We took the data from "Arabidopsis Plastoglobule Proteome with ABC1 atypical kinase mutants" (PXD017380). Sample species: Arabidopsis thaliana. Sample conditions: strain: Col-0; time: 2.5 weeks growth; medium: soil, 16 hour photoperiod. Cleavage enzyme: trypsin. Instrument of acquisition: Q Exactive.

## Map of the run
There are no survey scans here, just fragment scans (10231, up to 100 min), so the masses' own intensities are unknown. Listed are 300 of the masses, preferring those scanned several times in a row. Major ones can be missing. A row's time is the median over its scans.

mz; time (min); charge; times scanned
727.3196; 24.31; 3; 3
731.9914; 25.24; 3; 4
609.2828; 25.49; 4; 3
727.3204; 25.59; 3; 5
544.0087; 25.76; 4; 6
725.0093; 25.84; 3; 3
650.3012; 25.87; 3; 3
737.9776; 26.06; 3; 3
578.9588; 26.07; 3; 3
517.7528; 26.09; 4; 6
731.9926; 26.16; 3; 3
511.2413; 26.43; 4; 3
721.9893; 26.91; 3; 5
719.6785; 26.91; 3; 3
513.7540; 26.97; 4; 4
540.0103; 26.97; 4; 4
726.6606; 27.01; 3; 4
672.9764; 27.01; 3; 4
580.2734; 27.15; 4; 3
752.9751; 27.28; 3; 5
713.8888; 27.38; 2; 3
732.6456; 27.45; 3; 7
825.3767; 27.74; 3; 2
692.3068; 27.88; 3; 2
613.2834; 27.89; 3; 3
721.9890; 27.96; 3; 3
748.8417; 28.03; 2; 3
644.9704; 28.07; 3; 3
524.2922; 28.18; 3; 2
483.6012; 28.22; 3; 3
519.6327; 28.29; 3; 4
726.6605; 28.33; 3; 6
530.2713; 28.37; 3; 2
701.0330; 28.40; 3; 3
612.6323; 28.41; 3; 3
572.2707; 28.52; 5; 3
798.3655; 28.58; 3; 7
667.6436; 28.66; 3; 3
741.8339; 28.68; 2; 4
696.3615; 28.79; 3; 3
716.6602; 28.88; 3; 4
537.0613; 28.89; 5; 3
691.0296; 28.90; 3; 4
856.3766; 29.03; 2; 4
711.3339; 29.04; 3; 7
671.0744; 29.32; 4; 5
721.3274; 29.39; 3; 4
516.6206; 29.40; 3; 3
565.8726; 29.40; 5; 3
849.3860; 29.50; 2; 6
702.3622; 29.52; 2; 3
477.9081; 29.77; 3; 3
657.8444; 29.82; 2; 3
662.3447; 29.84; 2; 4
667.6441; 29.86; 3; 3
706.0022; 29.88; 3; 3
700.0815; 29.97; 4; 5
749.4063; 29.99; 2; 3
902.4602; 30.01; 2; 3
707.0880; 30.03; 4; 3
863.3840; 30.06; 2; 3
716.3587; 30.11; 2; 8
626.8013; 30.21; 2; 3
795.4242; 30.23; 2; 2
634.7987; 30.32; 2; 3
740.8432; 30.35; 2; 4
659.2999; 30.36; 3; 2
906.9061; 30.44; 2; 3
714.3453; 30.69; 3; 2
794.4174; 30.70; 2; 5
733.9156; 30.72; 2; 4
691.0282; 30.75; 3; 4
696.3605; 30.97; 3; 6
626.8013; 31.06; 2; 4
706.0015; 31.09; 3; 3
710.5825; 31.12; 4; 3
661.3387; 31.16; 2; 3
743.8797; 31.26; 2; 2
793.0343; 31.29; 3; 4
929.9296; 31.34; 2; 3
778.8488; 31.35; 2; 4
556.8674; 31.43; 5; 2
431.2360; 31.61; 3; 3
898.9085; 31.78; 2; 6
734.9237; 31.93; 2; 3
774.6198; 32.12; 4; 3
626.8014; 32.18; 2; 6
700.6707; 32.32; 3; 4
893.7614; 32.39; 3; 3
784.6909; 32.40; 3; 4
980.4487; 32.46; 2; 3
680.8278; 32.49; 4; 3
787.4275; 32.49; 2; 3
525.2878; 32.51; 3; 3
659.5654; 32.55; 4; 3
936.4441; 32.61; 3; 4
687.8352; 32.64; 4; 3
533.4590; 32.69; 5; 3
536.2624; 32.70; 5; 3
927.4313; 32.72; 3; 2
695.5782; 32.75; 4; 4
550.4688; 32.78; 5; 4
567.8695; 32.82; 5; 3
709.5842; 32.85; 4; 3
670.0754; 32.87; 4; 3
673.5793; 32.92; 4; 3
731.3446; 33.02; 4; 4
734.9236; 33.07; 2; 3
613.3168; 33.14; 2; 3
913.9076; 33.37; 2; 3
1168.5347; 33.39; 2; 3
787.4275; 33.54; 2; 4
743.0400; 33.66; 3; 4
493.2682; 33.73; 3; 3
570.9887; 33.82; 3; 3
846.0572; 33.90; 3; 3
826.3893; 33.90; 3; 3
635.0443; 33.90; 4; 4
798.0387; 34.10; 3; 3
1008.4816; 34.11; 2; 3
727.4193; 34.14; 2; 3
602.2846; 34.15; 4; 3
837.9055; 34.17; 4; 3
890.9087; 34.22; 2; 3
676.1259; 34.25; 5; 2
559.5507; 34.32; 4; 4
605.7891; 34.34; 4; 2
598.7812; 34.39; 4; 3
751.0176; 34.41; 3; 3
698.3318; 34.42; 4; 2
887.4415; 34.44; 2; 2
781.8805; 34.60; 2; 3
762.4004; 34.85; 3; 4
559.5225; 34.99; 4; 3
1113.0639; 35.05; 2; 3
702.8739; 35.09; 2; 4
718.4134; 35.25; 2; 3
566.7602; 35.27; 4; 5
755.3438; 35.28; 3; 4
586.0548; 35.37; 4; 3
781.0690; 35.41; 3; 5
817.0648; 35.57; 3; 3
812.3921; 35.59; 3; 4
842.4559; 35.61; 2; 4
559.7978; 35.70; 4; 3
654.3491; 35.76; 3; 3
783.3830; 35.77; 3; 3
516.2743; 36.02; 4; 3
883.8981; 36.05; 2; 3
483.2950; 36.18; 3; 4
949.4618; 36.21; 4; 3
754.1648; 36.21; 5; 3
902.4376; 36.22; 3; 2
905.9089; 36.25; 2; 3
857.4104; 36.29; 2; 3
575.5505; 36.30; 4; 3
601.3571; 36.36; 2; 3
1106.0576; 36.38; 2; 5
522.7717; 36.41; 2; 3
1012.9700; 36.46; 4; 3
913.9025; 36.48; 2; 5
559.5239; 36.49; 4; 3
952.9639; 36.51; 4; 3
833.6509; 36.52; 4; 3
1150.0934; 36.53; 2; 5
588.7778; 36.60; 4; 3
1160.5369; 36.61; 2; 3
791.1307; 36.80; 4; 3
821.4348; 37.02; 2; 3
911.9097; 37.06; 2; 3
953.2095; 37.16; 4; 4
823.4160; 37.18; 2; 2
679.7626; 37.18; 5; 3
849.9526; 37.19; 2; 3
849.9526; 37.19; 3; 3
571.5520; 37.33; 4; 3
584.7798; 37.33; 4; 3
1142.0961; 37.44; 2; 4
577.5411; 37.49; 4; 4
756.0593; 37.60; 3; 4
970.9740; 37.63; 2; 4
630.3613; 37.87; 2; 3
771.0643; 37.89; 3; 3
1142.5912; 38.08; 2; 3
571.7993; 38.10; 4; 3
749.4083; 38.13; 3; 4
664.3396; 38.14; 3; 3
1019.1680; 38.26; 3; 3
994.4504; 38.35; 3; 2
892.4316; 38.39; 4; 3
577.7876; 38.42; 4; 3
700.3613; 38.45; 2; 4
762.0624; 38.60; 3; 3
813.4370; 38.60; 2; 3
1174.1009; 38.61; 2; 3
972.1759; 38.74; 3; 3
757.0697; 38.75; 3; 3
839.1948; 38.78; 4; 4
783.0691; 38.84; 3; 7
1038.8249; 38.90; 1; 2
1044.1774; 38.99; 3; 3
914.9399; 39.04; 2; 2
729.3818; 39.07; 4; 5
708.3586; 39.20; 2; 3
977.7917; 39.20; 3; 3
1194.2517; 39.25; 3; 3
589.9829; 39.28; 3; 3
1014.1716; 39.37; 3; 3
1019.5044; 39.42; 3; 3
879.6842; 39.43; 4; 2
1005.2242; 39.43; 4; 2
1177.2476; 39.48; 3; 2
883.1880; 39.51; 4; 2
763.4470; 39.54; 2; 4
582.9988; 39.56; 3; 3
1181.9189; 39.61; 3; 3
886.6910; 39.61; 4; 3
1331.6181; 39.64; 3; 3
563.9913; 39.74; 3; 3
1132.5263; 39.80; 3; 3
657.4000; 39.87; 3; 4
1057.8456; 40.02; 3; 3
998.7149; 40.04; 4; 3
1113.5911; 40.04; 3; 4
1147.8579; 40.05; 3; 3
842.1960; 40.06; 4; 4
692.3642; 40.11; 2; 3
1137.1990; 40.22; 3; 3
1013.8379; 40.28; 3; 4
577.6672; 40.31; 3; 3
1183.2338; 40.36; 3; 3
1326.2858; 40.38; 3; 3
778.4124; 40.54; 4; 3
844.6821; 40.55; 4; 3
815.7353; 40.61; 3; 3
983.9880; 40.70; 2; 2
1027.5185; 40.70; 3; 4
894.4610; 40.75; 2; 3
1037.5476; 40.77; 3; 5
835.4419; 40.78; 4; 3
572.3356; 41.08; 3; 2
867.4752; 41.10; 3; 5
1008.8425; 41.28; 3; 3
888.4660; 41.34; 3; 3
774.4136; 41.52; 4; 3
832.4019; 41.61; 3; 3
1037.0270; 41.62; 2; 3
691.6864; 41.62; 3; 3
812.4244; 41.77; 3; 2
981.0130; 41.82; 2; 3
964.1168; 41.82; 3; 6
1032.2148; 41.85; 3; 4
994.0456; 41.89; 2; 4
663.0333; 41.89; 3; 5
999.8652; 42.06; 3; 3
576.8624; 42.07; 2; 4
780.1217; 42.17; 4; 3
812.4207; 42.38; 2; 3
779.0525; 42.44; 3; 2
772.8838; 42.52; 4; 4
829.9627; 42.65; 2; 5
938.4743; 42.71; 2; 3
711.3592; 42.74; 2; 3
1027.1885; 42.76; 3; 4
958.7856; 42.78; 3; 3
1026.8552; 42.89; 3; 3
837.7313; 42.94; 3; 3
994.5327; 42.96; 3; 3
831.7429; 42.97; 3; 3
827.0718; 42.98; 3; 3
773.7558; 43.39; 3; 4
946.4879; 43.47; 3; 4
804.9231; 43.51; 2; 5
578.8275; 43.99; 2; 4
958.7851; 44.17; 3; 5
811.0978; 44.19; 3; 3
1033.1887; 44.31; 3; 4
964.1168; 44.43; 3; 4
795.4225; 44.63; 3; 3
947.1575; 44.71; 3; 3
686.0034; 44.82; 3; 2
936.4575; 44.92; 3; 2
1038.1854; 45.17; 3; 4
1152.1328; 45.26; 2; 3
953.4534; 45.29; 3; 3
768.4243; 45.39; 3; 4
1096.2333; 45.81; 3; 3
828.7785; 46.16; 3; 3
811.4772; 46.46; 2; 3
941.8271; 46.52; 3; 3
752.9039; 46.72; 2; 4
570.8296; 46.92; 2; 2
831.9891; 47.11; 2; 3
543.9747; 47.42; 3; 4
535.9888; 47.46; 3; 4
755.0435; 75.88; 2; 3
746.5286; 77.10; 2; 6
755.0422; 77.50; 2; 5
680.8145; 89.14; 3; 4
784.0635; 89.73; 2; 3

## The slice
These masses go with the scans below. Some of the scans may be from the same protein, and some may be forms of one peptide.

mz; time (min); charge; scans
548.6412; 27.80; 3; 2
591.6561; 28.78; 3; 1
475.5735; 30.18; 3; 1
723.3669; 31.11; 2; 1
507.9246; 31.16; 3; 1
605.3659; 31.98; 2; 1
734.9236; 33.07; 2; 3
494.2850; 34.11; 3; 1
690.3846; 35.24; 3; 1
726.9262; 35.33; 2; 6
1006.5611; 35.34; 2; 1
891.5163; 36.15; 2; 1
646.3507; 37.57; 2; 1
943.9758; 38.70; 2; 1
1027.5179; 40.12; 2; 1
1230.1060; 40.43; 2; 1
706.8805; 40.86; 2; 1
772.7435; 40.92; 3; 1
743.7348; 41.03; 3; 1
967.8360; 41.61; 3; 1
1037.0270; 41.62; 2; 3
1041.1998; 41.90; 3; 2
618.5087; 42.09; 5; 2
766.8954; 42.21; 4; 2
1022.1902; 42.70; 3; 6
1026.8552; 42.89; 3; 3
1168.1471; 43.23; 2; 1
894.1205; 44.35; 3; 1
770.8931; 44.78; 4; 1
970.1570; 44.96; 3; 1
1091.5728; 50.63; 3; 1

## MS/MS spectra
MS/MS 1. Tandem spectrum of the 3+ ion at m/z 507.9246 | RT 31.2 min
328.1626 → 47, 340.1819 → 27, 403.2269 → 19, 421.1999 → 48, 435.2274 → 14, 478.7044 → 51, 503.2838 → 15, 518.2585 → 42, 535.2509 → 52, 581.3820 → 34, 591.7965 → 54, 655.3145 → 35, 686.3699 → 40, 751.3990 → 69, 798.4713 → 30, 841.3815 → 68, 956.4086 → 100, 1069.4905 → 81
Best match: PEILLDGEHDIDR
Chance of being right: 0.99
Not ruled out: n/a
Source protein: Fructose-bisphosphate aldolase 2, chloroplastic (FBA2, Q944G9)
Fragment ions:
| m/z | ion |
|---|---|
| 403.2269 | y3 |
| 518.2585 | y4 |
| 655.3145 | y5 |
| 328.1626 | y5++ |
| 841.3815 | y7 |
| 421.1999 | y7++ |
| 956.4086 | y8 |
| 478.7044 | y8++ |
| 1069.4905 | y9 |
| 535.2509 | y9++ |
| 591.7965 | y10++ |
| 340.1819 | b3 |

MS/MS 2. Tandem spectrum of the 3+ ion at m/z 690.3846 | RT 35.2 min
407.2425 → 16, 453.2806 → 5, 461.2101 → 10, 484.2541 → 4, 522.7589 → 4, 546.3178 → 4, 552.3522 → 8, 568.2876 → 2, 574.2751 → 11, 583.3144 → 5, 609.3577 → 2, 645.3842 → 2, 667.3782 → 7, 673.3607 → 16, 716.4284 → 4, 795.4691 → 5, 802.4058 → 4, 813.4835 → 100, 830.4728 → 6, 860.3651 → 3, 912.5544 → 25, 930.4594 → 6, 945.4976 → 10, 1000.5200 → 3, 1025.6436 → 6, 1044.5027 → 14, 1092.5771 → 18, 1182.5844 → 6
Best match: M[+15.9949]VDVLVEQNIVPGIK[+57.0215]VDK
Chance of being right: 0.60
Not ruled out: M[+15.9949]VDVLVEQNIVPGIKVD[+57.0215]K (0.05); M[+15.9949]VDVLVEQNIVPGIKVDK[+57.0215] (0.05)
The peaks do not settle the modification site.
Source protein: Fructose-bisphosphate aldolase 2, chloroplastic (FBA2, Q944G9) (or a close relative), if the peptide is right
Fragment ions (first sequence):
| m/z | ion |
|---|---|
| 546.3178 | y4 |
| 716.4284 | y6 |
| 813.4835 | y7 |
| 407.2425 | y7++ |
| 912.5544 | y8 |
| 1025.6436 | y9 |
| 461.2101 | b4 |
| 673.3607 | b6 |
| 802.4058 | b7 |
| 930.4594 | b8 |
| 1044.5027 | b9 |
| 795.4691 | y7-H2O |
| 609.3577 | b6-CH4SO |
| 453.2806 | internal PGIK[+57.0215] |
| 552.3522 | internal PGIK[+57.0215]V |
| 667.3782 | internal PGIK[+57.0215]VD |

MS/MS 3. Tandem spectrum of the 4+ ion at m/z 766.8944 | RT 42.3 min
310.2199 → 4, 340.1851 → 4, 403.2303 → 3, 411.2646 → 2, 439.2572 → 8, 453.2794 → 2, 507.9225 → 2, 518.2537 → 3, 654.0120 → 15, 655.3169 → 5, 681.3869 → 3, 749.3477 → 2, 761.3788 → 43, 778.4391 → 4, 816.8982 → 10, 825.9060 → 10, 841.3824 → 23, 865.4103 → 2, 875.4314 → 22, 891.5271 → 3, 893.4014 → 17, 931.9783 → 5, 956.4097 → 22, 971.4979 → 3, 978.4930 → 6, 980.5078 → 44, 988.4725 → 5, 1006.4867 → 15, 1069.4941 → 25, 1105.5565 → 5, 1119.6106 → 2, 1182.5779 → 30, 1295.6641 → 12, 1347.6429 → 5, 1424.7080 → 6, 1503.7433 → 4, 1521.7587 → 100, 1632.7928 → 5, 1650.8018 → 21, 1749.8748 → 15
Against scan 1, the neutral mass is about 1542.80 Da heavier. Shared peaks include that scan's y3, y4, y5, y7, y8 and y9.
Best match: YAAISQDSGLVPIVEPEILLDGEHDIDR
Chance of being right: 0.99
Not ruled out: n/a
Source protein: Fructose-bisphosphate aldolase 2, chloroplastic (FBA2, Q944G9)
Fragment ions:
| m/z | ion |
|---|---|
| 403.2303 | y3 |
| 518.2537 | y4 |
| 655.3169 | y5 |
| 841.3824 | y7 |
| 956.4097 | y8 |
| 1069.4941 | y9 |
| 1182.5779 | y10 |
| 1295.6641 | y11 |
| 1424.7080 | y12 |
| 1521.7587 | y13 |
| 761.3788 | y13++ |
| 507.9225 | y13+++ |
| 1650.8018 | y14 |
| 825.9060 | y14++ |
| 1749.8748 | y15 |
| 875.4314 | y15++ |
| 931.9783 | y16++ |
| 980.5078 | y17++ |
| 654.0120 | y17+++ |
| 749.3477 | b7 |
| 893.4014 | b9 |
| 1006.4867 | b10 |
| 1105.5565 | b11 |
| 1503.7433 | y13-H2O |
| 1632.7928 | y14-H2O |
| 816.8982 | y14-H2O++ |
| 971.4979 | y17-H2O++ |
| 988.4725 | b10-H2O |
| 865.4103 | a9 |
| 978.4930 | a10 |
| 340.1851 | internal PEI |
| 439.2572 | internal PIVE |
| 681.3869 | internal PEILLD |

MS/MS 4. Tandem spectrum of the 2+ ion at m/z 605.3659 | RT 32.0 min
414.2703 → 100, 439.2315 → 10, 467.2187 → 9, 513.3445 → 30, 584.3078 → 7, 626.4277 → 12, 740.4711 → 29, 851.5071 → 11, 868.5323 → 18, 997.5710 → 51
Best match: LVEQNIVPGIK
Chance of being right: 0.99
Not ruled out: n/a
Source protein: Fructose-bisphosphate aldolase 2, chloroplastic (FBA2, Q944G9) (or a close relative)
Fragment ions:
| m/z | ion |
|---|---|
| 414.2703 | y4 |
| 513.3445 | y5 |
| 626.4277 | y6 |
| 740.4711 | y7 |
| 868.5323 | y8 |
| 997.5710 | y9 |
| 584.3078 | b5 |
| 851.5071 | y8-NH3 |

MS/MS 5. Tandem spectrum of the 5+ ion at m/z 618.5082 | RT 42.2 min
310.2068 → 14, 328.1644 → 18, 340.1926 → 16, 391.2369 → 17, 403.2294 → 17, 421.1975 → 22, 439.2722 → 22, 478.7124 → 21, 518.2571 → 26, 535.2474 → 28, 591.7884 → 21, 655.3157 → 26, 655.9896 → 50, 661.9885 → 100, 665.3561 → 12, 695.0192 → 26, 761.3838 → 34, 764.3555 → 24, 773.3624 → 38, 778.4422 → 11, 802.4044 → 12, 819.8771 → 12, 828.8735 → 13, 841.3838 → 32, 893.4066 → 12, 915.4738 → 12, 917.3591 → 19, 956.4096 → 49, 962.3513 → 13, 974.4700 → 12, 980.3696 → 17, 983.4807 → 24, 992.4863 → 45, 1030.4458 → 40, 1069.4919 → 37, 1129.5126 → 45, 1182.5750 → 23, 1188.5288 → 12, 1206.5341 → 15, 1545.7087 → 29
Best match: YAAISQDSGLVPIVEPEILLDGEHDIDR, carrying an aluminium ion in place of three protons (+23.958 Da) at an undetermined site
Chance of being right: 0.40
Not ruled out: n/a
Source protein: Fructose-bisphosphate aldolase 2, chloroplastic (FBA2, Q944G9), if the peptide is right
Fragment ions:
| m/z | ion |
|---|---|
| 403.2294 | y3 |
| 518.2571 | y4 |
| 655.3157 | y5 |
| 328.1644 | y5++ |
| 841.3838 | y7 |
| 421.1975 | y7++ |
| 956.4096 | y8 |
| 478.7124 | y8++ |
| 1069.4919 | y9 |
| 535.2474 | y9++ |
| 1182.5750 | y10 |
| 591.7884 | y10++ |
| 1545.7087 | y13 |
| 773.3624 | y13++ |
| 992.4863 | y17++ |
| 661.9885 | y17+++ |
| 695.0192 | y18+++ |
| 893.4066 | b9 |
| 764.3555 | y13-H2O++ |
| 828.8735 | y14-H2O++ |
| 983.4807 | y17-H2O++ |

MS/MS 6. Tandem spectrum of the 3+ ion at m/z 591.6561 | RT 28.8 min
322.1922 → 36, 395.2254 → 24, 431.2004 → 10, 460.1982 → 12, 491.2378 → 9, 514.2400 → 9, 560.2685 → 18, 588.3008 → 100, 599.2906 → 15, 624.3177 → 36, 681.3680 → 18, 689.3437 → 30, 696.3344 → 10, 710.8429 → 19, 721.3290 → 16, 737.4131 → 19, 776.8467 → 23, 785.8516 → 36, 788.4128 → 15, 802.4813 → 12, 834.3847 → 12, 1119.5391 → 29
Best match: EGILLKPSM[+15.9949]VTPGAESK
Chance of being right: 0.85
Not ruled out: EGILLKP[+15.9949]SMVTPGAESK (0.05)
The peaks do not settle the modification site.
Source protein: Fructose-bisphosphate aldolase 2, chloroplastic (FBA2, Q944G9)
Fragment ions (first sequence):
| m/z | ion |
|---|---|
| 491.2378 | y5 |
| 588.3008 | y6 |
| 689.3437 | y7 |
| 788.4128 | y8 |
| 1119.5391 | y11 |
| 560.2685 | y11++ |
| 624.3177 | y12++ |
| 737.4131 | y14++ |
| 395.2254 | b4-H2O |

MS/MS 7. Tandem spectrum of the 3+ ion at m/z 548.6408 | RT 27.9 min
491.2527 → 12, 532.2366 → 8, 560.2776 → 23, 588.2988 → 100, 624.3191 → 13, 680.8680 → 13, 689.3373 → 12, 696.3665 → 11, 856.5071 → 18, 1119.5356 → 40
Against scan 6, the neutral mass is about 129.05 Da lighter. Recurring here: scan 6's y6, y7, y11, y11++ and y12++.
Best match: GILLKPSM[+15.9949]VTPGAESK
Chance of being right: 0.75
Not ruled out: GILLKP[+15.9949]SMVTPGAESK (0.10)
The peaks do not settle the modification site.
Source protein: Fructose-bisphosphate aldolase 2, chloroplastic (FBA2, Q944G9)
Fragment ions (first sequence):
| m/z | ion |
|---|---|
| 491.2527 | y5 |
| 588.2988 | y6 |
| 689.3373 | y7 |
| 1119.5356 | y11 |
| 560.2776 | y11++ |
| 624.3191 | y12++ |
| 680.8680 | y13++ |
| 856.5071 | b8 |

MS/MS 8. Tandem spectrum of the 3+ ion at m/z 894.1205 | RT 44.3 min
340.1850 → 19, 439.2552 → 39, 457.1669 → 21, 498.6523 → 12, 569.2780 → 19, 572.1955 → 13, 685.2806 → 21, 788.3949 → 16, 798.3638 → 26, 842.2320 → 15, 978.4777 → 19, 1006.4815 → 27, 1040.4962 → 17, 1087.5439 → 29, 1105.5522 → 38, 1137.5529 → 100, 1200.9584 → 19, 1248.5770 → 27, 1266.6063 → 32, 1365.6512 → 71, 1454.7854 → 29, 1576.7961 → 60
Against scan 3, this peptide measures about 384.21 Da lighter. Shared peaks include that scan's b10 and b11. Moved by the same mass: that scan's y7 to 457.1669 (y4 here), y8 to 572.1955 (y5 here), y9 to 685.2806 (y6 here), y10 to 798.3638 (y7 here), y12 to 1040.4962 (y9 here).
Best match: YAAISQDSGLVPIVEPEILLDGEHD
Chance of being right: 0.90
Not ruled out: n/a
Source protein: Fructose-bisphosphate aldolase 2, chloroplastic (FBA2, Q944G9)
Fragment ions:
| m/z | ion |
|---|---|
| 457.1669 | y4 |
| 572.1955 | y5 |
| 685.2806 | y6 |
| 798.3638 | y7 |
| 1040.4962 | y9 |
| 1137.5529 | y10 |
| 569.2780 | y10++ |
| 1266.6063 | y11 |
| 1365.6512 | y12 |
| 788.3949 | y14++ |
| 1006.4815 | b10 |
| 1105.5522 | b11 |
| 1248.5770 | y11-H2O |
| 1087.5439 | b11-H2O |
| 340.1850 | internal PEI |
| 439.2552 | internal PIVE |

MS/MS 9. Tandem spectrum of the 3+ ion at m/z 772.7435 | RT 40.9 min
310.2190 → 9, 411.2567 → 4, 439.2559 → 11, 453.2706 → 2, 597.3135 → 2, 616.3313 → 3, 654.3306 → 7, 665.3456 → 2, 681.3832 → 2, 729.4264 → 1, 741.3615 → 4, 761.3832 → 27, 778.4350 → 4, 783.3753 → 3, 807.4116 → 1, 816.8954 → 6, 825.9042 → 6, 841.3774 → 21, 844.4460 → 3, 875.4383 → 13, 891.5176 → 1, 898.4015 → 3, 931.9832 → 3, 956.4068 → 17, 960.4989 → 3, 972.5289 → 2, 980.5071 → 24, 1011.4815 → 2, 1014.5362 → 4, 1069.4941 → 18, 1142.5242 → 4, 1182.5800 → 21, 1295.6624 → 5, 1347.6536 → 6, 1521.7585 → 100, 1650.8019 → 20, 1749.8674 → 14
Compared with scan 3, the neutral mass is about 748.34 Da lighter. Recurring here: scan 3's y13, y13++, y14, y14++, y15, y15++, y16++ and y17++.
Best match: SGLVPIVEPEILLDGEHDIDR
Chance of being right: 0.99
Not ruled out: n/a
Source protein: Fructose-bisphosphate aldolase 2, chloroplastic (FBA2, Q944G9)
Fragment ions:
| m/z | ion |
|---|---|
| 841.3774 | y7 |
| 956.4068 | y8 |
| 1069.4941 | y9 |
| 1182.5800 | y10 |
| 1295.6624 | y11 |
| 1521.7585 | y13 |
| 761.3832 | y13++ |
| 1650.8019 | y14 |
| 825.9042 | y14++ |
| 1749.8674 | y15 |
| 875.4383 | y15++ |
| 931.9832 | y16++ |
| 980.5071 | y17++ |
| 816.8954 | y14-H2O++ |
| 439.2559 | internal PIVE |
| 453.2706 | internal PEIL |
| 681.3832 | internal PEILLD |

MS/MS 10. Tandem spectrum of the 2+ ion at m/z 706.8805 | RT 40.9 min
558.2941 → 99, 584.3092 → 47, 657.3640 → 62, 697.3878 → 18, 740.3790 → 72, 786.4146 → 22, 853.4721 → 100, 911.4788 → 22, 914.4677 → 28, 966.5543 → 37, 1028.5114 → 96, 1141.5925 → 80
Best match: MVDVLVEQNIVPG
Chance of being right: 0.99
Not ruled out: n/a
Source protein: Fructose-bisphosphate aldolase 2, chloroplastic (FBA2, Q944G9) (or a close relative)
Fragment ions:
| m/z | ion |
|---|---|
| 558.2941 | b5 |
| 657.3640 | b6 |
| 786.4146 | b7 |
| 914.4677 | b8 |
| 1028.5114 | b9 |
| 1141.5925 | b10 |

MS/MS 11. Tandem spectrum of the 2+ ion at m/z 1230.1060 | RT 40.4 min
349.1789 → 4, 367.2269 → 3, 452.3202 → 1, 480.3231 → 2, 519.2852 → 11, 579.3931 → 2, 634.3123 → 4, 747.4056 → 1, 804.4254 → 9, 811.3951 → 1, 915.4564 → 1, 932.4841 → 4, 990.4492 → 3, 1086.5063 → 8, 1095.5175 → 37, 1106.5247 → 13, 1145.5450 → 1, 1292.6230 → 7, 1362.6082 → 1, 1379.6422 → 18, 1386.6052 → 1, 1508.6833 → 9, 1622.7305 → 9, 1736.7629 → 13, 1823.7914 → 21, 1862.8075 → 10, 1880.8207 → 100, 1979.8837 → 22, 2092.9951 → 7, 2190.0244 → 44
Best match: GLVPLVGSNNESWC[+71.0371]QGLDGLSSR
Chance of being right: 0.90
Not ruled out: n/a
Source protein: Fructose-bisphosphate aldolase 2, chloroplastic (FBA2, Q944G9)
Fragment ions:
| m/z | ion |
|---|---|
| 349.1789 | y3 |
| 519.2852 | y5 |
| 634.3123 | y6 |
| 747.4056 | y7 |
| 804.4254 | y8 |
| 932.4841 | y9 |
| 1106.5247 | y10 |
| 1292.6230 | y11 |
| 1379.6422 | y12 |
| 1508.6833 | y13 |
| 1622.7305 | y14 |
| 1736.7629 | y15 |
| 1823.7914 | y16 |
| 1880.8207 | y17 |
| 1979.8837 | y18 |
| 990.4492 | y18++ |
| 2092.9951 | y19 |
| 2190.0244 | y20 |
| 1095.5175 | y20++ |
| 367.2269 | b4 |
| 480.3231 | b5 |
| 579.3931 | b6 |
| 915.4564 | y9-NH3 |
| 1362.6082 | y12-NH3 |
| 1862.8075 | y17-H2O |
| 1086.5063 | y20-H2O++ |
| 452.3202 | a5 |

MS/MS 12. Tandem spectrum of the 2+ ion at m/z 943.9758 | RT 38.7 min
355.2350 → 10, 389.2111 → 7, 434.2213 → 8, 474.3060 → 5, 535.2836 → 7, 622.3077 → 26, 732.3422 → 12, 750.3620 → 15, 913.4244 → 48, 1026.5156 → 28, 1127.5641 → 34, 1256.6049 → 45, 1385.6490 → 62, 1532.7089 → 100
Best match: GAILFEETLYQSTTEGK
Chance of being right: 0.99
Not ruled out: n/a
Source protein: Fructose-bisphosphate aldolase 2, chloroplastic (FBA2, Q944G9)
Fragment ions:
| m/z | ion |
|---|---|
| 434.2213 | y4 |
| 622.3077 | y6 |
| 750.3620 | y7 |
| 913.4244 | y8 |
| 1026.5156 | y9 |
| 1127.5641 | y10 |
| 1256.6049 | y11 |
| 1385.6490 | y12 |
| 1532.7089 | y13 |
| 355.2350 | b4 |

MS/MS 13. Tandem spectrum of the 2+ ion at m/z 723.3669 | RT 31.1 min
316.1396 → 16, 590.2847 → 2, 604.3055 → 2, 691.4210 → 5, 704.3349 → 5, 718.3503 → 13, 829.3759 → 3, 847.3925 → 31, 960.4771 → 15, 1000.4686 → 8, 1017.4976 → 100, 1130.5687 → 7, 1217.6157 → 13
Best match: LDSIGLENTE[+14.0157]ANR
Chance of being right: 0.60
Not ruled out: LDSIGLE[+14.0157]NTEANR (0.15); LDSIGLENTEANR[+14.0157] (0.05)
The peaks do not settle the modification site.
Source protein: Fructose-bisphosphate aldolase 2, chloroplastic (FBA2, Q944G9)
Fragment ions (first sequence):
| m/z | ion |
|---|---|
| 604.3055 | y5 |
| 718.3503 | y6 |
| 847.3925 | y7 |
| 960.4771 | y8 |
| 1017.4976 | y9 |
| 1217.6157 | y11 |
| 829.3759 | y7-H2O |
| 1000.4686 | y9-NH3 |

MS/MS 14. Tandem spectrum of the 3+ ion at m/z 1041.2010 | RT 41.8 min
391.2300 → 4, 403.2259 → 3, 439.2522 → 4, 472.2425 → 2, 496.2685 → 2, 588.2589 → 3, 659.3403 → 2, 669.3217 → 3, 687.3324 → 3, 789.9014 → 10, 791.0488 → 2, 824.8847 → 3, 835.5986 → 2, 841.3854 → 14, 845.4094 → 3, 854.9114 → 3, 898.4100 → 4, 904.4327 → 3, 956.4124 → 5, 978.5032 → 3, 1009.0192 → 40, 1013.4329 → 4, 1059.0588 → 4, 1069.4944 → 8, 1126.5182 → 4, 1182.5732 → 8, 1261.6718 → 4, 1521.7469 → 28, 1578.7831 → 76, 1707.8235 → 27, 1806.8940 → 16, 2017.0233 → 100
Best match: YAAISQDSGLVPIVEPE[+57.0215]ILLDGEHDIDR
Chance of being right: 0.30
Not ruled out: YAAISQDSGLVPIVEPEILLDGEH[+57.0215]DIDR (0.05)
The peaks do not settle the modification site.
Source protein: Fructose-bisphosphate aldolase 2, chloroplastic (FBA2, Q944G9), if the peptide is right
Fragment ions (first sequence):
| m/z | ion |
|---|---|
| 403.2259 | y3 |
| 841.3854 | y7 |
| 956.4124 | y8 |
| 1069.4944 | y9 |
| 1182.5732 | y10 |
| 1578.7831 | y13 |
| 789.9014 | y13++ |
| 1707.8235 | y14 |
| 1806.8940 | y15 |
| 2017.0233 | y17 |
| 1009.0192 | y17++ |
| 845.4094 | y14-H2O++ |

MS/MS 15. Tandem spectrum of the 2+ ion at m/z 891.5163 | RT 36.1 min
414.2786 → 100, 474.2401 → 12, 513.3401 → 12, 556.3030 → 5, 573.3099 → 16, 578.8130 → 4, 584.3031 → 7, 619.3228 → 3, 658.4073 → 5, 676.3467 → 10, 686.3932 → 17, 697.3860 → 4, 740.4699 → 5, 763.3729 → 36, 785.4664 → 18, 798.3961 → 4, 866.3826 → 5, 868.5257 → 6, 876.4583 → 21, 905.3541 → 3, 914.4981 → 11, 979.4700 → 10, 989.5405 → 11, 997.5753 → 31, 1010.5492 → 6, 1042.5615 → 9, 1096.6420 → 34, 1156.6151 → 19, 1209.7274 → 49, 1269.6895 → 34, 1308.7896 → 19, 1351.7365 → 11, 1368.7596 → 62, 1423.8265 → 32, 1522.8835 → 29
Against scan 4, this peptide measures about 572.30 Da heavier. Shared peaks include that scan's y4, y5, y7, y8 and y9. Moved by the same mass: scan 4's b5 to 1156.6151 (b10 here).
Best match: KMVDVLVEQNIVPGIK
Chance of being right: 0.99
Not ruled out: n/a
Source protein: Fructose-bisphosphate aldolase 2, chloroplastic (FBA2, Q944G9) (or a close relative)
Fragment ions:
| m/z | ion |
|---|---|
| 414.2786 | y4 |
| 513.3401 | y5 |
| 740.4699 | y7 |
| 868.5257 | y8 |
| 997.5753 | y9 |
| 1096.6420 | y10 |
| 1209.7274 | y11 |
| 1308.7896 | y12 |
| 1423.8265 | y13 |
| 1522.8835 | y14 |
| 474.2401 | b4 |
| 573.3099 | b5 |
| 686.3932 | b6 |
| 785.4664 | b7 |
| 914.4981 | b8 |
| 1042.5615 | b9 |
| 1156.6151 | b10 |
| 578.8130 | b10++ |
| 1269.6895 | b11 |
| 1368.7596 | b12 |
| 1351.7365 | b12-NH3 |

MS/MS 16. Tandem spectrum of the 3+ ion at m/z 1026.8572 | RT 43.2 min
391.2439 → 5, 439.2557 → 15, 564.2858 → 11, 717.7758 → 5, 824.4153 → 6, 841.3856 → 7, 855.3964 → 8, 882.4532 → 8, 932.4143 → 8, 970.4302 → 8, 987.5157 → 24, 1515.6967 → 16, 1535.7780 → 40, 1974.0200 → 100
Best match: YAAISQDSGLVPIVEPEILLDGE[+14.0157]HDIDR
Chance of being right: 0.15
Not ruled out: YAAISQDSGLVPIVEPEILLD[+14.0157]GEHDIDR (0.05); YAAISQDSGLVPIVEPEILLDGEHD[+14.0157]IDR (0.05); YAAISQDSGLVPIVEPEILLDGEHDID[+14.0157]R (0.05)
The peaks do not settle the modification site.
Source protein: Fructose-bisphosphate aldolase 2, chloroplastic (FBA2, Q944G9), if the peptide is right
Fragment ions (first sequence):
| m/z | ion |
|---|---|
| 855.3964 | y7 |
| 970.4302 | y8 |
| 1535.7780 | y13 |
| 882.4532 | y15++ |
| 1974.0200 | y17 |
| 987.5157 | y17++ |
| 439.2557 | internal PIVE |

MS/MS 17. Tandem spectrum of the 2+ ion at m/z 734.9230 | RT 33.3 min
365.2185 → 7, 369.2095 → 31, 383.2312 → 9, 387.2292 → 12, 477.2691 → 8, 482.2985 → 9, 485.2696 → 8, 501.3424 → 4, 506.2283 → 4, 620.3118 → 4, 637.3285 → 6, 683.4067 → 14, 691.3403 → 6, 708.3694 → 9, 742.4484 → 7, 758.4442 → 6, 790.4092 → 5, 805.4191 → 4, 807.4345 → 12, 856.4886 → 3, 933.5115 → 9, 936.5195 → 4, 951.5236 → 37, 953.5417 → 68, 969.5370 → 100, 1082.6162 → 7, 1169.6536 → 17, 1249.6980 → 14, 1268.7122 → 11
Best match: TVVSIP[+15.9949]NGPSALAVK
Chance of being right: 0.35
Not ruled out: TVVSIPNGP[+15.9949]SALAVK (0.35)
The peaks do not settle the modification site.
Source protein: Fructose-bisphosphate aldolase 2, chloroplastic (FBA2, Q944G9) (or a close relative), if the peptide is right
Fragment ions (first sequence):
| m/z | ion |
|---|---|
| 501.3424 | y5 |
| 742.4484 | y8 |
| 856.4886 | y9 |
| 969.5370 | y10 |
| 485.2696 | y10++ |
| 1082.6162 | y11 |
| 1169.6536 | y12 |
| 1268.7122 | y13 |
| 387.2292 | b4 |
| 951.5236 | y10-H2O |
| 369.2095 | b4-H2O |
| 482.2985 | b5-H2O |

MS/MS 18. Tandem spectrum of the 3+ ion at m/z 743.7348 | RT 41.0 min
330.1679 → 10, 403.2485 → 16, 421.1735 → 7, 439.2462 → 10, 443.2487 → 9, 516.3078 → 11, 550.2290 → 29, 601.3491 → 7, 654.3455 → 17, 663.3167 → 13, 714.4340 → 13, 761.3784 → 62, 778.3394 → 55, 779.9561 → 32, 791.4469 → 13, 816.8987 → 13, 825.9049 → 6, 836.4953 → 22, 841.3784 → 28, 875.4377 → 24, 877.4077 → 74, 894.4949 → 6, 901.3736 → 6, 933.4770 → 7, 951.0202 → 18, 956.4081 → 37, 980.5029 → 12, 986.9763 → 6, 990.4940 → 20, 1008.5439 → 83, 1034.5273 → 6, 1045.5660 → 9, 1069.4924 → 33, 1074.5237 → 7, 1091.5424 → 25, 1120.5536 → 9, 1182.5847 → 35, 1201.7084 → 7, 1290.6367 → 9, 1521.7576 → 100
Relative to scan 9, this peptide measures about 87.03 Da lighter. Recurring here: scan 9's y8, y9, y10, y13, y13++, y14++, y15++ and y17++.
Best match: GLVPIVEPEILLDGEHDIDR
Chance of being right: 0.90
Not ruled out: n/a
Source protein: Fructose-bisphosphate aldolase 2, chloroplastic (FBA2, Q944G9)
Fragment ions:
| m/z | ion |
|---|---|
| 841.3784 | y7 |
| 956.4081 | y8 |
| 1069.4924 | y9 |
| 1182.5847 | y10 |
| 1521.7576 | y13 |
| 761.3784 | y13++ |
| 825.9049 | y14++ |
| 875.4377 | y15++ |
| 980.5029 | y17++ |
| 816.8987 | y14-H2O++ |

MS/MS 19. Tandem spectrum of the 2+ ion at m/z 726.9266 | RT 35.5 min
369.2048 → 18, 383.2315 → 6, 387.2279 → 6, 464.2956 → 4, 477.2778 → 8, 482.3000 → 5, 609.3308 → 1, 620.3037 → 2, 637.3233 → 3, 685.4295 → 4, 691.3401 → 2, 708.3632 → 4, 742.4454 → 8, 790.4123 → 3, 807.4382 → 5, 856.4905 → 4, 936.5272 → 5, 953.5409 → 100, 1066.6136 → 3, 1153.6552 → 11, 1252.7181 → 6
Best match: TVVSIPNGPSALAVK
Chance of being right: 0.99
Not ruled out: n/a
Source protein: Fructose-bisphosphate aldolase 2, chloroplastic (FBA2, Q944G9) (or a close relative)
Fragment ions:
| m/z | ion |
|---|---|
| 685.4295 | y7 |
| 742.4454 | y8 |
| 856.4905 | y9 |
| 953.5409 | y10 |
| 477.2778 | y10++ |
| 1066.6136 | y11 |
| 1153.6552 | y12 |
| 1252.7181 | y13 |
| 387.2279 | b4 |
| 936.5272 | y10-NH3 |
| 482.3000 | b5-H2O |

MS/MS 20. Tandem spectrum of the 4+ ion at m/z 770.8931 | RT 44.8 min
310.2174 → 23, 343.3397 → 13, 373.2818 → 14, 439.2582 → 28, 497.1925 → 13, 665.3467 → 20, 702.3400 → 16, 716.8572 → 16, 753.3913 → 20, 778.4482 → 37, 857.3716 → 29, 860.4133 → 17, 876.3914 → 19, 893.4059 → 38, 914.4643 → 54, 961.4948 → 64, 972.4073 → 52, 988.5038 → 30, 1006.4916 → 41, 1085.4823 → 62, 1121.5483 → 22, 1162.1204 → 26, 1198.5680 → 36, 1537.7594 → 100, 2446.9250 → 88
Best match: YAAISQDSGLVPIVEPEILLDGEH[+15.9949]DIDR
Chance of being right: 0.35
Not ruled out: n/a
Source protein: Fructose-bisphosphate aldolase 2, chloroplastic (FBA2, Q944G9), if the peptide is right
Fragment ions:
| m/z | ion |
|---|---|
| 857.3716 | y7 |
| 972.4073 | y8 |
| 1085.4823 | y9 |
| 1198.5680 | y10 |
| 1537.7594 | y13 |
| 988.5038 | y17++ |
| 893.4059 | b9 |
| 1006.4916 | b10 |
| 439.2582 | internal PIVE |

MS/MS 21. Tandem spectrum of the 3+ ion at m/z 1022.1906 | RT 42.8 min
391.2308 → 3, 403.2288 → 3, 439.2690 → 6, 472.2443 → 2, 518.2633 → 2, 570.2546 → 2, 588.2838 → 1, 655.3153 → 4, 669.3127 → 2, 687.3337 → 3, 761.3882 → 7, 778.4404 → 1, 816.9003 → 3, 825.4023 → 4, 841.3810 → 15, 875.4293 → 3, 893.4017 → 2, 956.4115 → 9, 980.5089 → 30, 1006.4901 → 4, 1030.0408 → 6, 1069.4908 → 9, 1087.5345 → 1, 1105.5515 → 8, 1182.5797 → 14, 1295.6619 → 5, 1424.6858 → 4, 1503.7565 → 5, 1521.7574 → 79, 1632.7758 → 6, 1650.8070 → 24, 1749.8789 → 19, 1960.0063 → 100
Same neutral mass as scan 3, in a different charge state and at about the same time. Recurring here: scan 3's y11, y12, y13, y13++, y14, y15, y15++ and y17++.
Best match: YAAISQDSGLVPIVEPEILLDGEHDIDR
Chance of being right: 0.99
Not ruled out: n/a
Source protein: Fructose-bisphosphate aldolase 2, chloroplastic (FBA2, Q944G9)
Fragment ions:
| m/z | ion |
|---|---|
| 403.2288 | y3 |
| 518.2633 | y4 |
| 655.3153 | y5 |
| 841.3810 | y7 |
| 956.4115 | y8 |
| 1069.4908 | y9 |
| 1182.5797 | y10 |
| 1295.6619 | y11 |
| 1424.6858 | y12 |
| 1521.7574 | y13 |
| 761.3882 | y13++ |
| 1650.8070 | y14 |
| 1749.8789 | y15 |
| 875.4293 | y15++ |
| 1960.0063 | y17 |
| 980.5089 | y17++ |
| 1030.0408 | y18++ |
| 893.4017 | b9 |
| 1006.4901 | b10 |
| 1105.5515 | b11 |
| 1503.7565 | y13-H2O |
| 1632.7758 | y14-H2O |
| 816.9003 | y14-H2O++ |
| 1087.5345 | b11-H2O |

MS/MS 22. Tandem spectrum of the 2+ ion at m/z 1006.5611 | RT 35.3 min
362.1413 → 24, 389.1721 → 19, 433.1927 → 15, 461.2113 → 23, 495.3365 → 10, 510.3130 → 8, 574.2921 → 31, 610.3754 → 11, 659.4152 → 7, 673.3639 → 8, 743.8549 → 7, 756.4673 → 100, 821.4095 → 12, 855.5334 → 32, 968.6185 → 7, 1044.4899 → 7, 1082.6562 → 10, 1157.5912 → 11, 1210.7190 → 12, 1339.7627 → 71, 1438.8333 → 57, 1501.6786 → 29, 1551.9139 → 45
Best match: M[+15.9949]VDVLVEQNIVPGIKVDK
Chance of being right: 0.99
Not ruled out: n/a
Source protein: Fructose-bisphosphate aldolase 2, chloroplastic (FBA2, Q944G9) (or a close relative)
Fragment ions:
| m/z | ion |
|---|---|
| 659.4152 | y6 |
| 756.4673 | y7 |
| 855.5334 | y8 |
| 968.6185 | y9 |
| 1082.6562 | y10 |
| 1210.7190 | y11 |
| 1339.7627 | y12 |
| 1438.8333 | y13 |
| 1551.9139 | y14 |
| 362.1413 | b3 |
| 461.2113 | b4 |
| 574.2921 | b5 |
| 673.3639 | b6 |
| 1157.5912 | b10 |

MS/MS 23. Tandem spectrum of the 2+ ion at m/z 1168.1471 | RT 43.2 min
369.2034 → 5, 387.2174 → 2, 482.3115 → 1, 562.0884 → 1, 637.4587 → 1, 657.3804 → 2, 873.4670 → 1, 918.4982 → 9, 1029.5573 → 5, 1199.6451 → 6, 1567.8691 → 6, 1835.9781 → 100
Best match: TVVSIPNGPSALAVK[+27.9949]EAAWGLAR
Chance of being right: 0.40
Not ruled out: n/a
Source protein: Fructose-bisphosphate aldolase 2, chloroplastic (FBA2, Q944G9) (or a close relative), if the peptide is right
Fragment ions:
| m/z | ion |
|---|---|
| 873.4670 | y8 |
| 1029.5573 | y9 |
| 1199.6451 | y11 |
| 1567.8691 | y15 |
| 1835.9781 | y18 |
| 918.4982 | y18++ |
| 387.2174 | b4 |

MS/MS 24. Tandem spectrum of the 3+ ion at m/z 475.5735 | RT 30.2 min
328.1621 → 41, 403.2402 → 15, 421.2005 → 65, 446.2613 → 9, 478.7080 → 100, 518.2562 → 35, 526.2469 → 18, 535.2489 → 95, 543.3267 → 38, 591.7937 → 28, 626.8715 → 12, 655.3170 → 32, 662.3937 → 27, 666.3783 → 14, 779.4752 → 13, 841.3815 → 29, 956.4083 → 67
Compared with scan 1, the neutral mass is about 97.05 Da lighter. The peaks in common include that scan's y4, y5, y5++, y7, y8, y8++, y9++ and y10++.
Best match: EILLDGEHDIDR
Chance of being right: 0.99
Not ruled out: n/a
Source protein: Fructose-bisphosphate aldolase 2, chloroplastic (FBA2, Q944G9)
Fragment ions:
| m/z | ion |
|---|---|
| 518.2562 | y4 |
| 655.3170 | y5 |
| 328.1621 | y5++ |
| 841.3815 | y7 |
| 956.4083 | y8 |
| 478.7080 | y8++ |
| 535.2489 | y9++ |
| 591.7937 | y10++ |
| 526.2469 | y9-H2O++ |

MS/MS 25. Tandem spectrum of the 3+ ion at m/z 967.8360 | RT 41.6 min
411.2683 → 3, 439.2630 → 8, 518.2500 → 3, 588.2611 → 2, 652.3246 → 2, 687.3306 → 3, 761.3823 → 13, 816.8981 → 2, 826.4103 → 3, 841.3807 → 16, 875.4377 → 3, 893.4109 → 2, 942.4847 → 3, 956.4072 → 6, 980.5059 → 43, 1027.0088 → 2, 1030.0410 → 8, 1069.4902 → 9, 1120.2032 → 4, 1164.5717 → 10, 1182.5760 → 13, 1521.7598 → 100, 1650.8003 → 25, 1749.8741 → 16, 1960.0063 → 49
Relative to scan 3, the neutral mass is about 163.06 Da lighter. The peaks in common include that scan's y9, y10, y13, y13++, y14, y15, y15++ and y17++. Moved by the same mass: that scan's b11 to 942.4847 (b10 here).
Best match: AAISQDSGLVPIVEPEILLDGEHDIDR
Chance of being right: 0.90
Not ruled out: n/a
Source protein: Fructose-bisphosphate aldolase 2, chloroplastic (FBA2, Q944G9)
Fragment ions:
| m/z | ion |
|---|---|
| 841.3807 | y7 |
| 956.4072 | y8 |
| 1069.4902 | y9 |
| 1182.5760 | y10 |
| 1521.7598 | y13 |
| 761.3823 | y13++ |
| 1650.8003 | y14 |
| 1749.8741 | y15 |
| 875.4377 | y15++ |
| 1960.0063 | y17 |
| 980.5059 | y17++ |
| 1030.0410 | y18++ |
| 942.4847 | b10 |
| 1164.5717 | y10-H2O |
| 816.8981 | y14-H2O++ |

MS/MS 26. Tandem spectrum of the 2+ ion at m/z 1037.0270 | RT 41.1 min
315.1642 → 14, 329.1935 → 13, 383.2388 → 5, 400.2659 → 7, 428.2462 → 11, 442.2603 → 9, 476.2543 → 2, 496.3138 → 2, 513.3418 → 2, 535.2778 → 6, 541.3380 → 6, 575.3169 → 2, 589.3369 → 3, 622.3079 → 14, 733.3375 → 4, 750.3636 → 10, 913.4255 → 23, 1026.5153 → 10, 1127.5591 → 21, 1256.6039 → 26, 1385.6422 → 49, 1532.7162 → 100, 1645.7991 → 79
Relative to scan 12, this peptide measures about 186.10 Da heavier. The peaks in common include scan 12's y6, y7, y8, y9, y10, y11, y12 and y13. Moved by the same mass: scan 12's b4 to 541.3380 (b6 here).
Best match: VSGAILFEETLYQSTTEGK
Chance of being right: 0.99
Not ruled out: n/a
Source protein: Fructose-bisphosphate aldolase 2, chloroplastic (FBA2, Q944G9)
Fragment ions:
| m/z | ion |
|---|---|
| 535.2778 | y5 |
| 622.3079 | y6 |
| 750.3636 | y7 |
| 913.4255 | y8 |
| 1026.5153 | y9 |
| 1127.5591 | y10 |
| 1256.6039 | y11 |
| 1385.6422 | y12 |
| 1532.7162 | y13 |
| 1645.7991 | y14 |
| 315.1642 | b4 |
| 428.2462 | b5 |
| 541.3380 | b6 |
| 733.3375 | y7-NH3 |
| 513.3418 | a6 |

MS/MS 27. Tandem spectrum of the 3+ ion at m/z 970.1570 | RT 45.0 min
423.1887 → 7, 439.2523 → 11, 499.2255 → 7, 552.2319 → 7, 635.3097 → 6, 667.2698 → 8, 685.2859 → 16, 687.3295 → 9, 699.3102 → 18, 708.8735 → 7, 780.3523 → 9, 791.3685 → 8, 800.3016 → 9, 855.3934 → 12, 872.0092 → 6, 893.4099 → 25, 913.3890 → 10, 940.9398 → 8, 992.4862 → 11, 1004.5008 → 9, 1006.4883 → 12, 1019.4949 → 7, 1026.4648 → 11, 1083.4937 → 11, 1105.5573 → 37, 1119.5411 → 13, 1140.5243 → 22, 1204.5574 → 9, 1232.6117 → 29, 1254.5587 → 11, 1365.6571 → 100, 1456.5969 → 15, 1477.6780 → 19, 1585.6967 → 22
Against scan 3, the neutral mass is about 156.10 Da lighter. Recurring here: scan 3's b9, b10 and b11. Moved by the same mass: that scan's y7 to 685.2859 (y6 here), y8 to 800.3016 (y7 here), y9 to 913.3890 (y8 here), y10 to 1026.4648 (y9 here), y13 to 1365.6571 (y12 here).
Best match: YAAISQDSGLVPIVEPEILLDGEHDID
Chance of being right: 0.90
Not ruled out: n/a
Source protein: Fructose-bisphosphate aldolase 2, chloroplastic (FBA2, Q944G9)
Fragment ions:
| m/z | ion |
|---|---|
| 685.2859 | y6 |
| 800.3016 | y7 |
| 913.3890 | y8 |
| 1026.4648 | y9 |
| 1365.6571 | y12 |
| 893.4099 | b9 |
| 1006.4883 | b10 |
| 1105.5573 | b11 |
| 667.2698 | y6-H2O |

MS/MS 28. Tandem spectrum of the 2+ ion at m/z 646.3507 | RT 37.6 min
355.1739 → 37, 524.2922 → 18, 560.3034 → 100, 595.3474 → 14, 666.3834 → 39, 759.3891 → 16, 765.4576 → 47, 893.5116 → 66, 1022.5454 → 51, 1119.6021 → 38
Best match: ATPEQVAAYTLK
Chance of being right: 0.99
Not ruled out: n/a
Source protein: Fructose-bisphosphate aldolase 2, chloroplastic (FBA2, Q944G9)
Fragment ions:
| m/z | ion |
|---|---|
| 595.3474 | y5 |
| 666.3834 | y6 |
| 765.4576 | y7 |
| 893.5116 | y8 |
| 1022.5454 | y9 |
| 1119.6021 | y10 |
| 560.3034 | y10++ |

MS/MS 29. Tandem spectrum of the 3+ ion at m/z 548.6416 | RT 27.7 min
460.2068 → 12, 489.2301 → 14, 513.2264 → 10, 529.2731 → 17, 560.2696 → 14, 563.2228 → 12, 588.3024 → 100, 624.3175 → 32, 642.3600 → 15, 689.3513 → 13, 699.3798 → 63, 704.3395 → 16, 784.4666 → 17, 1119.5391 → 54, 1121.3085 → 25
Against scan 6, the neutral mass is about 129.04 Da lighter. Recurring here: that scan's y6, y7, y11, y11++ and y12++.
Best match: GILLKPSM[+15.9949]VTPGAESK
Chance of being right: 0.85
Not ruled out: GILLKP[+15.9949]SMVTPGAESK (0.05)
The peaks do not settle the modification site.
Source protein: Fructose-bisphosphate aldolase 2, chloroplastic (FBA2, Q944G9)
Fragment ions (first sequence):
| m/z | ion |
|---|---|
| 588.3024 | y6 |
| 689.3513 | y7 |
| 1119.5391 | y11 |
| 560.2696 | y11++ |
| 624.3175 | y12++ |

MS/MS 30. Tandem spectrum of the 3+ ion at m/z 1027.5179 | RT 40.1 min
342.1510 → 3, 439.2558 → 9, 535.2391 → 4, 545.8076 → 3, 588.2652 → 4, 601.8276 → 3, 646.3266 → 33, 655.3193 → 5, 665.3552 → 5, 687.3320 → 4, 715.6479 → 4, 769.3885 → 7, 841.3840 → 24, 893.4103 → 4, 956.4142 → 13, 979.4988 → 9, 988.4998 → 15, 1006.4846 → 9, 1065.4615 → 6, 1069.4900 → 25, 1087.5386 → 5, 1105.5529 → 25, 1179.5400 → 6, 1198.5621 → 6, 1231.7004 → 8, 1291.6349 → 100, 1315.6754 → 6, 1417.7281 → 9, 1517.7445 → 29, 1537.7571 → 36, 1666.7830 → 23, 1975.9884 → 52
Best match: YAAISQDSGLVPIVEP[+15.9949]EILLDGEHDIDR
Chance of being right: 0.30
Not ruled out: n/a
Source protein: Fructose-bisphosphate aldolase 2, chloroplastic (FBA2, Q944G9), if the peptide is right
Fragment ions:
| m/z | ion |
|---|---|
| 655.3193 | y5 |
| 841.3840 | y7 |
| 956.4142 | y8 |
| 1069.4900 | y9 |
| 535.2391 | y9++ |
| 1537.7571 | y13 |
| 769.3885 | y13++ |
| 1666.7830 | y14 |
| 1975.9884 | y17 |
| 988.4998 | y17++ |
| 893.4103 | b9 |
| 1006.4846 | b10 |
| 1105.5529 | b11 |
| 1315.6754 | b13 |
| 979.4988 | y17-H2O++ |
| 1087.5386 | b11-H2O |
| 439.2558 | internal PIVE |

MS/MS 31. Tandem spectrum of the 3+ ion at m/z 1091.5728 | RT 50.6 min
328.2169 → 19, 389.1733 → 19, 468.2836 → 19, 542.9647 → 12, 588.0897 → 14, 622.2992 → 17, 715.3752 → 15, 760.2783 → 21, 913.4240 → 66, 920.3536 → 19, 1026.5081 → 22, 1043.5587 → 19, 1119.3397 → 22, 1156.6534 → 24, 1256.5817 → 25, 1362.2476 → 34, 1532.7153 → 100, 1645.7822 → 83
Against scan 26, the neutral mass is about 1199.66 Da heavier. The peaks in common include scan 26's y6, y8, y9, y11, y13 and y14.
Best match: TLLVSAPGLGQYVSGAILFEETLYQSTTEGK
Chance of being right: 0.60
Not ruled out: n/a
Source protein: Fructose-bisphosphate aldolase 2, chloroplastic (FBA2, Q944G9), if the peptide is right
Fragment ions:
| m/z | ion |
|---|---|
| 622.2992 | y6 |
| 913.4240 | y8 |
| 1026.5081 | y9 |
| 1256.5817 | y11 |
| 1532.7153 | y13 |
| 1645.7822 | y14 |
| 328.2169 | b3 |

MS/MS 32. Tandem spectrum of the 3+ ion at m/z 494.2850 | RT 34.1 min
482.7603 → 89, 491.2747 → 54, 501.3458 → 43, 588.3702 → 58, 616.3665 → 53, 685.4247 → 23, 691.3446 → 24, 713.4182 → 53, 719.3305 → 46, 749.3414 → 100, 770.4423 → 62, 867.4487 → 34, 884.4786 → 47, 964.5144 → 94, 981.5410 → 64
Best match: TVVSIPNGPS[+27.9949]ALAVK
Chance of being right: 0.35
Not ruled out: n/a
Source protein: Fructose-bisphosphate aldolase 2, chloroplastic (FBA2, Q944G9) (or a close relative), if the peptide is right
Fragment ions:
| m/z | ion |
|---|---|
| 501.3458 | y5 |
| 616.3665 | y6 |
| 713.4182 | y7 |
| 770.4423 | y8 |
| 884.4786 | y9 |
| 981.5410 | y10 |
| 491.2747 | y10++ |
| 867.4487 | y9-NH3 |
| 964.5144 | y10-NH3 |
| 482.7603 | y10-NH3++ |

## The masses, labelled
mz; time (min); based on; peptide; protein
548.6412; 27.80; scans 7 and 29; GILLKPSM[+15.9949]VTPGAESK (site uncertain); FBA2
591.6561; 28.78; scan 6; EGILLKPSM[+15.9949]VTPGAESK (site uncertain); FBA2
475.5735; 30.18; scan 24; EILLDGEHDIDR; FBA2
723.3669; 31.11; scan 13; LDSIGLENTE[+14.0157]ANR (site uncertain); FBA2
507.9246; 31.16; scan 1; PEILLDGEHDIDR; FBA2
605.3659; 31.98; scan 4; LVEQNIVPGIK; FBA2 (or a close relative)
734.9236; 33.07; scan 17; TVVSIP[+15.9949]NGPSALAVK (only a guess); FBA2 (or a close relative), if the peptide is right
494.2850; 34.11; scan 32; TVVSIPNGPS[+27.9949]ALAVK (only a guess); FBA2 (or a close relative), if the peptide is right
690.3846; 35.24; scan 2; M[+15.9949]VDVLVEQNIVPGIK[+57.0215]VDK (uncertain); FBA2 (or a close relative), if the peptide is right
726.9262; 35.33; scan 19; TVVSIPNGPSALAVK; FBA2 (or a close relative)
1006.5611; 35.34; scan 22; M[+15.9949]VDVLVEQNIVPGIKVDK; FBA2 (or a close relative)
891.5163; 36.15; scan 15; KMVDVLVEQNIVPGIK; FBA2 (or a close relative)
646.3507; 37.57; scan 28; ATPEQVAAYTLK; FBA2
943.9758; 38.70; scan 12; GAILFEETLYQSTTEGK; FBA2
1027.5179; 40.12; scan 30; YAAISQDSGLVPIVEP[+15.9949]EILLDGEHDIDR (only a guess); FBA2, if the peptide is right
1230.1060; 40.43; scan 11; GLVPLVGSNNESWC[+71.0371]QGLDGLSSR; FBA2
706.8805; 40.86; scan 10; MVDVLVEQNIVPG; FBA2 (or a close relative)
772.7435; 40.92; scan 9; SGLVPIVEPEILLDGEHDIDR; FBA2
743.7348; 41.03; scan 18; GLVPIVEPEILLDGEHDIDR; FBA2
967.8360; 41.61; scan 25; AAISQDSGLVPIVEPEILLDGEHDIDR; FBA2
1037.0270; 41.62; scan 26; VSGAILFEETLYQSTTEGK; FBA2
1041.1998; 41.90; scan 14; YAAISQDSGLVPIVEPE[+57.0215]ILLDGEHDIDR (only a guess); FBA2, if the peptide is right
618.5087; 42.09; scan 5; YAAISQDSGLVPIVEPEILLDGEHDIDR, carrying an aluminium ion in place of three protons (+23.958 Da) at an undetermined site (only a guess); FBA2, if the peptide is right
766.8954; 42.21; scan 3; YAAISQDSGLVPIVEPEILLDGEHDIDR; FBA2
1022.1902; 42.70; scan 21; YAAISQDSGLVPIVEPEILLDGEHDIDR; FBA2
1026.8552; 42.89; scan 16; YAAISQDSGLVPIVEPEILLDGE[+14.0157]HDIDR (only a guess); FBA2, if the peptide is right
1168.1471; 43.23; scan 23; TVVSIPNGPSALAVK[+27.9949]EAAWGLAR (only a guess); FBA2 (or a close relative), if the peptide is right
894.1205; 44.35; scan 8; YAAISQDSGLVPIVEPEILLDGEHD; FBA2
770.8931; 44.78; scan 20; YAAISQDSGLVPIVEPEILLDGEH[+15.9949]DIDR (only a guess); FBA2, if the peptide is right
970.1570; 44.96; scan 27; YAAISQDSGLVPIVEPEILLDGEHDID; FBA2
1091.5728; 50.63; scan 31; TLLVSAPGLGQYVSGAILFEETLYQSTTEGK (uncertain); FBA2, if the peptide is right

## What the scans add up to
- Scans 1, 3, 4, 6, 7, 8, 9, 10, 11, 12, 13, 15, 18, 19, 21, 22, 24, 25, 26, 27, 28 and 29: 20 peptides of Fructose-bisphosphate aldolase 2, chloroplastic (FBA2, Q944G9). These scans cover residues 83-95, 112-172, 188-202, 211-238, 262-278 and 281-292 of its 398 residues. 5 of the peptides could also come from a close relative. Scans 2, 5, 14, 16, 17, 20, 23, 30, 31 and 32 may belong here too.